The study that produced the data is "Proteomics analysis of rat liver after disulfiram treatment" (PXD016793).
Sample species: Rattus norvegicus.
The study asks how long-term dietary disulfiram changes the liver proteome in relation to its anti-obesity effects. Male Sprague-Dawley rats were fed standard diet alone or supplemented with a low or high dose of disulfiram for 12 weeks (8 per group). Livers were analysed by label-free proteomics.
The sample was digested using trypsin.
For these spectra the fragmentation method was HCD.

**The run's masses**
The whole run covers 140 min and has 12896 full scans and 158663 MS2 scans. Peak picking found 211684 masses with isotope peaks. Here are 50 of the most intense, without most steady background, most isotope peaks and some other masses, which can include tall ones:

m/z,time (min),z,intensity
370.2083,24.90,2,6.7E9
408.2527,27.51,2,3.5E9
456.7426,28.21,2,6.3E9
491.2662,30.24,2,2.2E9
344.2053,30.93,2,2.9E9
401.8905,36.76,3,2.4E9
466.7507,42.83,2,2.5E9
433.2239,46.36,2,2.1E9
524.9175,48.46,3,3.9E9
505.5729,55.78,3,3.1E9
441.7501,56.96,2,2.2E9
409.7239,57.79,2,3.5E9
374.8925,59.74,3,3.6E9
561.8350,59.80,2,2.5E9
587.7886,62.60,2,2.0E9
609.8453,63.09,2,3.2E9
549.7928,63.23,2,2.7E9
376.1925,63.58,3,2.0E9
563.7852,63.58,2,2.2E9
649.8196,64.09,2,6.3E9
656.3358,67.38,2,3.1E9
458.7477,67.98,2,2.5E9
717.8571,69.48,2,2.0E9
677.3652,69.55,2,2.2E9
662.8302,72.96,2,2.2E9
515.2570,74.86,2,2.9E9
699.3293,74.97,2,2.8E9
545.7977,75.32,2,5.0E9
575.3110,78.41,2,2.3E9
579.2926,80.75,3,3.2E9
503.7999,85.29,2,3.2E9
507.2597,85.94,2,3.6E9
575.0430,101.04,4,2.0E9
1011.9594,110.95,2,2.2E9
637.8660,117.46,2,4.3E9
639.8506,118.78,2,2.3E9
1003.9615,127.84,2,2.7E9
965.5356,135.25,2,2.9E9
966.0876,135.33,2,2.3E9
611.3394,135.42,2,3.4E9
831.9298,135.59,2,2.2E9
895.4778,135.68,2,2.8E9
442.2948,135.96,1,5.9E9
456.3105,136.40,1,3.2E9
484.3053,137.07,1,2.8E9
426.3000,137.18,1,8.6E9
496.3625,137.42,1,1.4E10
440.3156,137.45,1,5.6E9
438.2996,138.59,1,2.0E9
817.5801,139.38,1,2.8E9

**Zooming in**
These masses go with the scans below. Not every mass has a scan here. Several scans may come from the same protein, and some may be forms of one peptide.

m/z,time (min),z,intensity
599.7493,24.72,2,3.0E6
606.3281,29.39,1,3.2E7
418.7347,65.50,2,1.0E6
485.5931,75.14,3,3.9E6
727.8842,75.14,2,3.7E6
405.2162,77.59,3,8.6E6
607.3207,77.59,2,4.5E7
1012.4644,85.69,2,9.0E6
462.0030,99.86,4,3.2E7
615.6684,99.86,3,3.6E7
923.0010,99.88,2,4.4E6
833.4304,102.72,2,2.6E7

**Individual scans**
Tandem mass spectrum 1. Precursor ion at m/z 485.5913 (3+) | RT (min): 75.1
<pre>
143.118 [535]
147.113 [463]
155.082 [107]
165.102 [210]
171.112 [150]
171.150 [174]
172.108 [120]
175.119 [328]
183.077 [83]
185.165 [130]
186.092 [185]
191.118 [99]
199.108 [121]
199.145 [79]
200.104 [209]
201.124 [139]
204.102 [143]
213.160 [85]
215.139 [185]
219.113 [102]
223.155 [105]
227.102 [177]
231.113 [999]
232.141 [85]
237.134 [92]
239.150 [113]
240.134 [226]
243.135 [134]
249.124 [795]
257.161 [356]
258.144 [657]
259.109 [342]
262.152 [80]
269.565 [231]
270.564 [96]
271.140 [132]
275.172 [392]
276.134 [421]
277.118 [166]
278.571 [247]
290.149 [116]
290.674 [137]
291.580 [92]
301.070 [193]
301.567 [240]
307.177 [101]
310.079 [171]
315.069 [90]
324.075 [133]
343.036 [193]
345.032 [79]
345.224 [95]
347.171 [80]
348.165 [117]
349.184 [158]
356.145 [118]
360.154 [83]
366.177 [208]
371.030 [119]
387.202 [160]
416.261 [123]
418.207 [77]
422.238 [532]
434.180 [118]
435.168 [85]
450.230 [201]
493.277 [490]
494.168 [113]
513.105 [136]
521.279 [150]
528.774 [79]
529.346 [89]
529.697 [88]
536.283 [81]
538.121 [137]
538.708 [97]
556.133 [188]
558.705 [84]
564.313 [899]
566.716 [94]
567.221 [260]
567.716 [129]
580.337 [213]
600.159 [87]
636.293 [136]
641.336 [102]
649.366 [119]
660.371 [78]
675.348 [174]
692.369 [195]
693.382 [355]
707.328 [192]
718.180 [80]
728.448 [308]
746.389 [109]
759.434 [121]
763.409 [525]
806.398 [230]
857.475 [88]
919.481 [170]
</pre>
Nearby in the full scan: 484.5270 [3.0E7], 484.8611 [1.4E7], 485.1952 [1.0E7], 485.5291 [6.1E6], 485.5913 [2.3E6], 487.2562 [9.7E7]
Putative IDs:
  GIEVHIVADATSSR - fairly confident, 90%
Assignments:
| m/z | ion |
|---|---|
| 175.119 | y1 |
| 262.152 | y2 |
| 349.184 | y3 |
| 450.230 | y4 |
| 636.293 | y6 |
| 707.328 | y7 |
| 806.398 | y8 |
| 919.481 | y9 |
| 528.774 | y10(2+) |
| 171.112 | b2 |
| 536.283 | b5 |
| 649.366 | b6 |
| 143.118 | a2 |

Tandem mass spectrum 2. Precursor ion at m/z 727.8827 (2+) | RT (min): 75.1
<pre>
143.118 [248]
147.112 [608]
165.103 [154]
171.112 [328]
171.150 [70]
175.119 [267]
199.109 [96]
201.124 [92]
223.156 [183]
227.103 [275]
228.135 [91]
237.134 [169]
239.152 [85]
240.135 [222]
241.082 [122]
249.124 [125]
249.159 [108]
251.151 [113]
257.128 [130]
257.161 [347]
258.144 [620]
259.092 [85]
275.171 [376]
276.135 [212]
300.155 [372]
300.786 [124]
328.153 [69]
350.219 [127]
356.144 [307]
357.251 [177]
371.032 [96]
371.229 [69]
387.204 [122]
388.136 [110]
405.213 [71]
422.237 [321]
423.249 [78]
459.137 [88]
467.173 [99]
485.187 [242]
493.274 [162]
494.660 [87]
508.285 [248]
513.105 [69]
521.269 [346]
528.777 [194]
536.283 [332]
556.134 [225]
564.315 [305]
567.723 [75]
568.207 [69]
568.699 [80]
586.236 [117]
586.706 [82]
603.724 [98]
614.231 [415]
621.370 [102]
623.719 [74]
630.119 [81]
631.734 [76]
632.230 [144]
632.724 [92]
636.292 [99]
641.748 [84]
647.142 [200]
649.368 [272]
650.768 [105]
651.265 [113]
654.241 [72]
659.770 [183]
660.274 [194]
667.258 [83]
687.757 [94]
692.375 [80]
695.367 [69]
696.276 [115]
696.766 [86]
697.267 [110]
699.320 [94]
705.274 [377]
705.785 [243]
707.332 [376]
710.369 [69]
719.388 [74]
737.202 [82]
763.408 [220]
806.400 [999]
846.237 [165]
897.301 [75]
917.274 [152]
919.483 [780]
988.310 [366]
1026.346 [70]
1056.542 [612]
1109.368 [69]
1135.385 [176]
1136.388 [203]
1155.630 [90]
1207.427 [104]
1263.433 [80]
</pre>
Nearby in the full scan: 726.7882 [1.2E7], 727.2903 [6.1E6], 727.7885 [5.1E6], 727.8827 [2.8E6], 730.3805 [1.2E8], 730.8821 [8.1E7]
The same neutral mass as scan 1, in a different charge state and at about the same time. The peaks in common include that scan's b5, b6, y1, y6, y7, y8, y9 and y10(2+).
Putative IDs:
  GIEVHIVADATSSR - confident, 99%
Assignments:
| m/z | ion |
|---|---|
| 175.119 | y1 |
| 521.269 | y5 |
| 636.292 | y6 |
| 707.332 | y7 |
| 806.400 | y8 |
| 919.483 | y9 |
| 1056.542 | y10 |
| 528.777 | y10(2+) |
| 171.112 | b2 |
| 300.155 | b3 |
| 536.283 | b5 |
| 649.368 | b6 |
| 143.118 | a2 |
| 508.285 | a5 |
| 621.370 | a6 |
| 350.219 | internal VHI |

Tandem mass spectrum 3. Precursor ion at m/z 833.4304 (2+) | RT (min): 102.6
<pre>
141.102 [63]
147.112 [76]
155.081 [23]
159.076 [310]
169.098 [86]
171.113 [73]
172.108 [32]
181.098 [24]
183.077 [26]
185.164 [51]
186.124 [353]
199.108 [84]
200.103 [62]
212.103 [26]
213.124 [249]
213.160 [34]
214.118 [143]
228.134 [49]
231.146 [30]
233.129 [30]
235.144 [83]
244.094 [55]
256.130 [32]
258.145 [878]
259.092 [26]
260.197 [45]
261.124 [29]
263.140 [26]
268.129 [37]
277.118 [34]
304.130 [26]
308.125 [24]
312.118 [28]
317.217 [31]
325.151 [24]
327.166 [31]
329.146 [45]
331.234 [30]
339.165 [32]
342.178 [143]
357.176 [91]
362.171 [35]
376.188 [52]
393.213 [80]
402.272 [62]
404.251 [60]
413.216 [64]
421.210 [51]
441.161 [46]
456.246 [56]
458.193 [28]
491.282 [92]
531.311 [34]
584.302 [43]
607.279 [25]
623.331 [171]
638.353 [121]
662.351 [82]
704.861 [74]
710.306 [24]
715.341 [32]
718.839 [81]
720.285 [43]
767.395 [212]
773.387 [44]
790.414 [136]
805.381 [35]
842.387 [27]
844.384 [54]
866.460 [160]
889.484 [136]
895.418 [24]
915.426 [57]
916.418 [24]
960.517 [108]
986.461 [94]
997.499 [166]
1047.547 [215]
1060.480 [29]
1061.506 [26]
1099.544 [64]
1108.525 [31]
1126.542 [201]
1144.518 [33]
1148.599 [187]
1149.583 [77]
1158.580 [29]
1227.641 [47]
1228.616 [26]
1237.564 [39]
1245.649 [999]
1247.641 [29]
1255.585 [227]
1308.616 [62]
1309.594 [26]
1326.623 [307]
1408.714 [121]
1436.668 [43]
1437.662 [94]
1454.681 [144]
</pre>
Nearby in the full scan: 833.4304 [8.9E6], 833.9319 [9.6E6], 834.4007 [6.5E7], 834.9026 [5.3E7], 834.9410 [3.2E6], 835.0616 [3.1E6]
Putative IDs:
  SAVYPTSAVQMEAALK - confident, 99%
Assignments:
| m/z | ion |
|---|---|
| 147.112 | y1 |
| 260.197 | y2 |
| 331.234 | y3 |
| 402.272 | y4 |
| 531.311 | y5 |
| 662.351 | y6 |
| 790.414 | y7 |
| 889.484 | y8 |
| 960.517 | y9 |
| 1047.547 | y10 |
| 1148.599 | y11 |
| 1245.649 | y12 |
| 623.331 | y12(2+) |
| 1408.714 | y13 |
| 704.861 | y13(2+) |
| 159.076 | b2 |
| 258.145 | b3 |
| 421.210 | b4 |
| 773.387 | y7-NH3 |
| 1227.641 | y12-H2O |
| 1228.616 | y12-NH3 |
| 393.213 | a4 |
| 171.113 | internal AV |
| 181.098 | internal PT-H2O |
| 199.108 | internal PT |
| 228.134 | internal VQ |
| 233.129 | internal YP-CO |
| 235.144 | internal VY-CO |
| 261.124 | internal YP |
| 263.140 | internal VY |
| 357.176 | internal PTSA |
| 362.171 | internal YPT |
| 456.246 | internal PTSAV |
| 584.302 | internal PTSAVQ |
Likely interfering peptide: NVQAEEMVEFSSGLK [z=2] - b2 214.118, y3 317.217, b3 342.178, y4 404.251, b4 413.216, y5 491.282, y6 638.353, y7 767.395, y8 866.460, y9 997.499, y10 1126.542, y11 1255.585, y12 1326.623, y13 1454.681

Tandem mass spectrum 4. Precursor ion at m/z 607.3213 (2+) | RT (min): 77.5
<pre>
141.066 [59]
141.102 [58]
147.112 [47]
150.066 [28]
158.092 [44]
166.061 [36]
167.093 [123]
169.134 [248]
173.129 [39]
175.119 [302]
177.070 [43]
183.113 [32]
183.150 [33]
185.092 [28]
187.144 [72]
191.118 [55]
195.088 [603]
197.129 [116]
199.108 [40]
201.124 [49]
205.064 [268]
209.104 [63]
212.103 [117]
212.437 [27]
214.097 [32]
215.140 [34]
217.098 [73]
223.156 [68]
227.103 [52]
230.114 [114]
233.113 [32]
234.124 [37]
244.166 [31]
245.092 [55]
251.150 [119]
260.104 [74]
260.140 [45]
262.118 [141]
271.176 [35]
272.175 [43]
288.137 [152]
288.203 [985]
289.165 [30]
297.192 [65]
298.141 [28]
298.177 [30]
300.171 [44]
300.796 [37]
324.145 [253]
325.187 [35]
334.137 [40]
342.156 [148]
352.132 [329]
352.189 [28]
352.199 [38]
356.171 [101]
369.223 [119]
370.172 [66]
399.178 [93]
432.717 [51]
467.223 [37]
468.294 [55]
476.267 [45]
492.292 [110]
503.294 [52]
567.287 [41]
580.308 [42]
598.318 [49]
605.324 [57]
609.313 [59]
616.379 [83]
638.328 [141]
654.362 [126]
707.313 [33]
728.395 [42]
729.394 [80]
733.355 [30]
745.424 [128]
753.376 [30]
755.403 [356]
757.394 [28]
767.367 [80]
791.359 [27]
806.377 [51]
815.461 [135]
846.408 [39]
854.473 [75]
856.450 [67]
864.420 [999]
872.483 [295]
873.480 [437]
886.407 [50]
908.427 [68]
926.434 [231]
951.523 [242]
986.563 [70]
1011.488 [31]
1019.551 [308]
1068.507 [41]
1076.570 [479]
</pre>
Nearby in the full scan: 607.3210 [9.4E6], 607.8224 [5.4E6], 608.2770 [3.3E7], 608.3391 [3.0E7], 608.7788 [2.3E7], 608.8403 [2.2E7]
Putative IDs:
  HGFGPITTDIR - confident, 99%
Assignments:
| m/z | ion |
|---|---|
| 175.119 | y1 |
| 288.203 | y2 |
| 605.324 | y5 |
| 815.461 | y7 |
| 872.483 | y8 |
| 1019.551 | y9 |
| 1076.570 | y10 |
| 195.088 | b2 |
| 342.156 | b3 |
| 399.178 | b4 |
| 609.313 | b6 |
| 926.434 | b9 |
| 158.092 | y1-NH3 |
| 271.176 | y2-NH3 |
| 854.473 | y8-H2O |
| 324.145 | b3-H2O |
| 908.427 | b9-H2O |
| 167.093 | a2 |
| 598.318 | parent-H2O(2+) |
| 262.118 | internal GFG |
Likely interfering peptide: M[Oxidation]GFPEAASSFR [z=2] - b2 205.064, b3 352.132, y5 567.287, y6 638.328, y7 767.367, y8 864.420, y9 1011.488, y10 1068.507

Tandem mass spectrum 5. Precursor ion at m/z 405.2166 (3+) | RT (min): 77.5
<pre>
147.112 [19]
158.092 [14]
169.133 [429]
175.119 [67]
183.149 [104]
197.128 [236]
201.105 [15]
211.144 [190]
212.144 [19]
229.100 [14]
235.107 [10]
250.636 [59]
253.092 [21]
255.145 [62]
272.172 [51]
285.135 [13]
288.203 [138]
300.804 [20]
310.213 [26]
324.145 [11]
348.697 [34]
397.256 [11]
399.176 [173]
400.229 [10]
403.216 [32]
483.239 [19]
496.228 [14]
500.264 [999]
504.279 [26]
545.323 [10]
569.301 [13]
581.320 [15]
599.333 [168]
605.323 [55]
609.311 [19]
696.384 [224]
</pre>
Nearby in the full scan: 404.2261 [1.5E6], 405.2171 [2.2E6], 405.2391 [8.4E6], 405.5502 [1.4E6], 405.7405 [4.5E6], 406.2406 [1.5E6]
Same neutral mass as scan 4, in a different charge state and at about the same time. Shared peaks include scan 4's b4, b6, y1, y2 and y5.
Putative IDs:
  HGFGPITTDIR - confident, 99%
Assignments:
| m/z | ion |
|---|---|
| 175.119 | y1 |
| 288.203 | y2 |
| 504.279 | y4 |
| 605.323 | y5 |
| 399.176 | b4 |
| 496.228 | b5 |
| 609.311 | b6 |
| 158.092 | y1-NH3 |
| 324.145 | b3-H2O |
| 581.320 | a6 |
Likely interfering peptide: IPVPMPR [z=2] - b2 211.144, y2 272.172, b3 310.213, y4 500.264, y5 599.333, y6 696.384

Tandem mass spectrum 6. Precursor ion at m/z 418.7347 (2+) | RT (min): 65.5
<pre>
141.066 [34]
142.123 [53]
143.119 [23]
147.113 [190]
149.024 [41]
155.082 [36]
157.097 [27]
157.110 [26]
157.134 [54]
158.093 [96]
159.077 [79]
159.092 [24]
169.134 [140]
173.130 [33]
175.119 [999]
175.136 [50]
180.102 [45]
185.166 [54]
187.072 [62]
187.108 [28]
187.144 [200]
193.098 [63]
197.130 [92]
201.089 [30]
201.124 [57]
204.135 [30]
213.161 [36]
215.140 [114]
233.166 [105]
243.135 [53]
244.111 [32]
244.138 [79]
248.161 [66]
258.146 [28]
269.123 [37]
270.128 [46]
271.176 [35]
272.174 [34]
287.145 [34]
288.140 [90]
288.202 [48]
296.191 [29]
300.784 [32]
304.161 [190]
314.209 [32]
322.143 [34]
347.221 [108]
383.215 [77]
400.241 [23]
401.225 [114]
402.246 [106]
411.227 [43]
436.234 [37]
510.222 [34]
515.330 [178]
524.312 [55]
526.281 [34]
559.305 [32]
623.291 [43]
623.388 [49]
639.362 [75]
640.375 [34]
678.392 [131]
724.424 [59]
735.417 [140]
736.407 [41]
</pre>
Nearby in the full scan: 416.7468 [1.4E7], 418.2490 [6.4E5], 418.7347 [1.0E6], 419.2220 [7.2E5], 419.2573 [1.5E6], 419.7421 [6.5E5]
Putative IDs:
  TGYLNLR - confident, 99%
Assignments:
| m/z | ion |
|---|---|
| 175.119 | y1 |
| 288.202 | y2 |
| 402.246 | y3 |
| 515.330 | y4 |
| 678.392 | y5 |
| 735.417 | y6 |
| 159.077 | b2 |
| 322.143 | b3 |
| 157.110 | y1-H2O |
| 158.093 | y1-NH3 |
| 271.176 | y2-NH3 |
| 141.066 | b2-H2O |

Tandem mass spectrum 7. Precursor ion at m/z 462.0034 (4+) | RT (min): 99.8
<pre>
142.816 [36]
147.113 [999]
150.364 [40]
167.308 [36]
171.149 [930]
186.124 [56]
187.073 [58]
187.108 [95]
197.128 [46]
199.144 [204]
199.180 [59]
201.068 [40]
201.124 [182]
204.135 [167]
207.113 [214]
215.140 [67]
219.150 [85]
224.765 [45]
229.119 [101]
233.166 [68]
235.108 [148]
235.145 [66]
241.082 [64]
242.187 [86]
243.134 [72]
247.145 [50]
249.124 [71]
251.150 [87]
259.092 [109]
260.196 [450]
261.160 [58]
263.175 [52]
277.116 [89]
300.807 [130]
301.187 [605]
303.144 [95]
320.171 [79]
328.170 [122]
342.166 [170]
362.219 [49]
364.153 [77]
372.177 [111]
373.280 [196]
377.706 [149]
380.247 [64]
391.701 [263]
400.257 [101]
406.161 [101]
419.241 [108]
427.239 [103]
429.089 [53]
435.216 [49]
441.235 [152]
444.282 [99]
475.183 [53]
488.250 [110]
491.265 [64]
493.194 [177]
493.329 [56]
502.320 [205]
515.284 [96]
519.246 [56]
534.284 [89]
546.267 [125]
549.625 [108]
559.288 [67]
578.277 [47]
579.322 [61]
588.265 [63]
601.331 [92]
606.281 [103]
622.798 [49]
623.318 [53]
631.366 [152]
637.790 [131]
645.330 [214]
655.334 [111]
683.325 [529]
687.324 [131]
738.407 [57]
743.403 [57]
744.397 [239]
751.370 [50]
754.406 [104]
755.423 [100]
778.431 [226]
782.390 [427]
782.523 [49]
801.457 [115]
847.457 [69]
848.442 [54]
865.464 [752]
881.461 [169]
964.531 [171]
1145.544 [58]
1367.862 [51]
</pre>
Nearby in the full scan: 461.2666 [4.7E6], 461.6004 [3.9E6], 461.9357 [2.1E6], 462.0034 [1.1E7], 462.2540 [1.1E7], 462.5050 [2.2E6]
Putative IDs:
  VVYRPEHVSFEELLK - confident, 99%
Assignments:
| m/z | ion |
|---|---|
| 147.113 | y1 |
| 260.196 | y2 |
| 373.280 | y3 |
| 502.320 | y4 |
| 631.366 | y5 |
| 778.431 | y6 |
| 865.464 | y7 |
| 964.531 | y8 |
| 549.625 | y13(3+) |
| 199.144 | b2 |
| 744.397 | b6 |
| 881.461 | b7 |
| 441.235 | b7(2+) |
| 534.284 | b9(2+) |
| 242.187 | y2-H2O |
| 847.457 | y7-H2O |
| 848.442 | y7-NH3 |
| 655.334 | y11-H2O(2+) |
| 171.149 | a2 |
| 372.177 | internal EEL |
| 406.161 | internal FEE |
| 419.241 | internal VYR |
| 493.194 | internal SFEE |
| 519.246 | internal FEEL |
| 546.267 | internal YRPE |

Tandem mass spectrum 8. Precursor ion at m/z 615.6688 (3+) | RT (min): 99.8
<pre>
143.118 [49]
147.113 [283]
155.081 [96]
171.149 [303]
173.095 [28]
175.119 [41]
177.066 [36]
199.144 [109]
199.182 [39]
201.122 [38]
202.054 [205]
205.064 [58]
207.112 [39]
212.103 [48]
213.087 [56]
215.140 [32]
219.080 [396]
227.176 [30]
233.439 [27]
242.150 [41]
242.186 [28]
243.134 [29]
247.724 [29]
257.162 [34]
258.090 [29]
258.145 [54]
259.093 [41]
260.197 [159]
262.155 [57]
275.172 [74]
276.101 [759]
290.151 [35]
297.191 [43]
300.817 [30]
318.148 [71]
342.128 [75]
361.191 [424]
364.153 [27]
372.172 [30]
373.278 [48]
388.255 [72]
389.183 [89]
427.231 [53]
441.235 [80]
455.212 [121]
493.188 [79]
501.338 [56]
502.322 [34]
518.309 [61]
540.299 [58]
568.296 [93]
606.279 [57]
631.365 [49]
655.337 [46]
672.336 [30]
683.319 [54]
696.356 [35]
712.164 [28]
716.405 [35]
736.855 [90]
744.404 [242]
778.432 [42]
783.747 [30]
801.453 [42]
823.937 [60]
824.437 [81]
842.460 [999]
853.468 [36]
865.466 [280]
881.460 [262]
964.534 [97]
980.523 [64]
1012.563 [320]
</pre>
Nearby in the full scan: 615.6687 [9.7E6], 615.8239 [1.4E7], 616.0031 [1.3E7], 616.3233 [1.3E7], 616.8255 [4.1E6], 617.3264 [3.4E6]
The same neutral mass as scan 7, at another charge and at about the same time. Recurring here: scan 7's y1, y2, y3, y4, y5, y6, y7 and y8.
Putative IDs:
  VVYRPEHVSFEELLK - confident, 99%
Assignments:
| m/z | ion |
|---|---|
| 147.113 | y1 |
| 260.197 | y2 |
| 373.278 | y3 |
| 502.322 | y4 |
| 631.365 | y5 |
| 778.432 | y6 |
| 865.466 | y7 |
| 964.534 | y8 |
| 823.937 | y13(2+) |
| 199.144 | b2 |
| 518.309 | b4 |
| 744.404 | b6 |
| 881.460 | b7 |
| 441.235 | b7(2+) |
| 980.523 | b8 |
| 672.336 | b11(2+) |
| 736.855 | b12(2+) |
| 242.186 | y2-H2O |
| 655.337 | y11-H2O(2+) |
| 171.149 | a2 |
| 716.405 | a6 |
| 853.468 | a7 |
| 364.153 | internal SFE |
| 824.437 | y13(2+) M+1 |
Likely interfering peptide: AM[Oxidation]GLPEDLIQK [z=2] - b2 219.080, y2 275.172, b3 276.101, y3 388.255, b4 389.183, y4 501.338, y7 842.460, y9 1012.563

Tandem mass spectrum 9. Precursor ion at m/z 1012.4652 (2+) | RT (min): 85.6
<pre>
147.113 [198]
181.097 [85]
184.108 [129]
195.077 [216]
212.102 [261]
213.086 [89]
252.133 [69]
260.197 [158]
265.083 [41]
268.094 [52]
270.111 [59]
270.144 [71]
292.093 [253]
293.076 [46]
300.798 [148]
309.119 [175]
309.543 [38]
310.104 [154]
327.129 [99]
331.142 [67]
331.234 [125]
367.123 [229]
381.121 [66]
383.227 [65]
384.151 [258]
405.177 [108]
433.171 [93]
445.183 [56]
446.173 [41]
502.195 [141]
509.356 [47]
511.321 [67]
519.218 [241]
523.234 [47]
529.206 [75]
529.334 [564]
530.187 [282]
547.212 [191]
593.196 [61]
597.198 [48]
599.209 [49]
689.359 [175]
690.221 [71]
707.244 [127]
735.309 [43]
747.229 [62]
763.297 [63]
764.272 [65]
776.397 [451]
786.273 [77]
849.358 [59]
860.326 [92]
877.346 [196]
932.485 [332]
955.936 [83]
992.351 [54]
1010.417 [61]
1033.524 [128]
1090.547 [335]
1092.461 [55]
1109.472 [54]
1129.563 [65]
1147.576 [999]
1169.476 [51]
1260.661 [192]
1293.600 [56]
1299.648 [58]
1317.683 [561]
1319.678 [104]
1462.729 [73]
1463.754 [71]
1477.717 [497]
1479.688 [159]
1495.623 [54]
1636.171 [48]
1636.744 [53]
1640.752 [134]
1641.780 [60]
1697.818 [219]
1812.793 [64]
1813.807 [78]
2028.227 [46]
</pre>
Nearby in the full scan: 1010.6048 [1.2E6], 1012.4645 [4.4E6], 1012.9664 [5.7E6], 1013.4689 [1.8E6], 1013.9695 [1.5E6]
Putative IDs:
  NPDGYC[Carbamidomethyl]GLGGTGVSC[Carbamidomethyl]PTAIK - confident, 99%
Assignments:
| m/z | ion |
|---|---|
| 147.113 | y1 |
| 260.197 | y2 |
| 331.234 | y3 |
| 529.334 | y5 |
| 689.359 | y6 |
| 776.397 | y7 |
| 932.485 | y9 |
| 1033.524 | y10 |
| 1090.547 | y11 |
| 1147.576 | y12 |
| 1260.661 | y13 |
| 1317.683 | y14 |
| 1477.717 | y15 |
| 1640.752 | y16 |
| 1697.818 | y17 |
| 1812.793 | y18 |
| 212.102 | b2 |
| 327.129 | b3 |
| 384.151 | b4 |
| 547.212 | b5 |
| 707.244 | b6 |
| 764.272 | b7 |
| 877.346 | b8 |
| 511.321 | y5-H2O |
| 1129.563 | y12-H2O |
| 195.077 | b2-NH3 |
| 309.119 | b3-H2O |
| 310.104 | b3-NH3 |
| 367.123 | b4-NH3 |
| 529.206 | b5-H2O |
| 530.187 | b5-NH3 |
| 690.221 | b6-NH3 |
| 747.229 | b7-NH3 |
| 860.326 | b8-NH3 |
| 184.108 | a2 |
| 519.218 | a5 |
| 849.358 | a8 |
| 213.086 | internal PD |
| 252.133 | internal PTA-H2O |
| 270.144 | internal PTA |
| 331.142 | internal C[Carbamidomethyl]GL |
| 381.121 | internal GYC[Carbamidomethyl] |
| 383.227 | internal PTAI |
| 433.171 | internal PDGY |
| 446.173 | internal SC[Carbamidomethyl]PT |
| 1813.807 | y18 M+1 |

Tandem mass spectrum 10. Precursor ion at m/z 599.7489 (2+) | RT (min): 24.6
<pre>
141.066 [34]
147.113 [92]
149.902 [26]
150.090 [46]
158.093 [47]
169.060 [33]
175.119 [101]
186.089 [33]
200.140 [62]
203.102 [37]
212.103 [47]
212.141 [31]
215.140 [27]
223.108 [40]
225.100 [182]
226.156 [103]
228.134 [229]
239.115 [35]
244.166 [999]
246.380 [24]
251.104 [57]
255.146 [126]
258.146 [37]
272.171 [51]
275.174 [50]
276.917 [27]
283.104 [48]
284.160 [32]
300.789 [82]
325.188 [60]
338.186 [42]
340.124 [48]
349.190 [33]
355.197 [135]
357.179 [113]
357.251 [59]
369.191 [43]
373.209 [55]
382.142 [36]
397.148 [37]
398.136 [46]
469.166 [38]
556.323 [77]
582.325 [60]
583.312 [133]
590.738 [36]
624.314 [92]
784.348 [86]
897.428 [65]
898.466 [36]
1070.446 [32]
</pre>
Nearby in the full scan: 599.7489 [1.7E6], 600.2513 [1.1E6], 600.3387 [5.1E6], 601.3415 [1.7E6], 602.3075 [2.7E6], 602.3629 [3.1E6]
Putative IDs:
  QGNDC[Carbamidomethyl]GTQYR - confident, 99%
Assignments:
| m/z | ion |
|---|---|
| 175.119 | y1 |
| 338.186 | y2 |
| 624.314 | y5 |
| 784.348 | y6 |
| 1070.446 | y9 |
| 186.089 | b2 |
| 169.060 | b2-NH3 |
| 283.104 | b3-NH3 |
| 397.148 | b4-H2O |
| 398.136 | b4-NH3 |
| 158.093 | a2 |

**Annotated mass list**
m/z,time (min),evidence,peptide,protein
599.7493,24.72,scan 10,QGNDC[Carbamidomethyl]GTQYR,Msra
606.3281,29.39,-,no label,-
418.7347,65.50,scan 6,TGYLNLR,Appl2
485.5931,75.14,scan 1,GIEVHIVADATSSR,Isoc1
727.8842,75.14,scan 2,GIEVHIVADATSSR,Isoc1
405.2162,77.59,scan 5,HGFGPITTDIR,Msra
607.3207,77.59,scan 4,HGFGPITTDIR,Msra
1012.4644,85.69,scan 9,NPDGYC[Carbamidomethyl]GLGGTGVSC[Carbamidomethyl]PTAIK,Msra
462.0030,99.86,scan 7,VVYRPEHVSFEELLK,Msra
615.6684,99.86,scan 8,VVYRPEHVSFEELLK,Msra
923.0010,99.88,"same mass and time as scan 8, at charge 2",VVYRPEHVSFEELLK,Msra
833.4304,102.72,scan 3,SAVYPTSAVQMEAALK,Msra

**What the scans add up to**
- Scans 3, 4, 5, 7, 8, 9 and 10: 5 peptides of Mitochondrial peptide methionine sulfoxide reductase (Msra, Q923M1). These scans cover residues 119-133, 147-172, 184-194 and 213-232 of its 233 residues.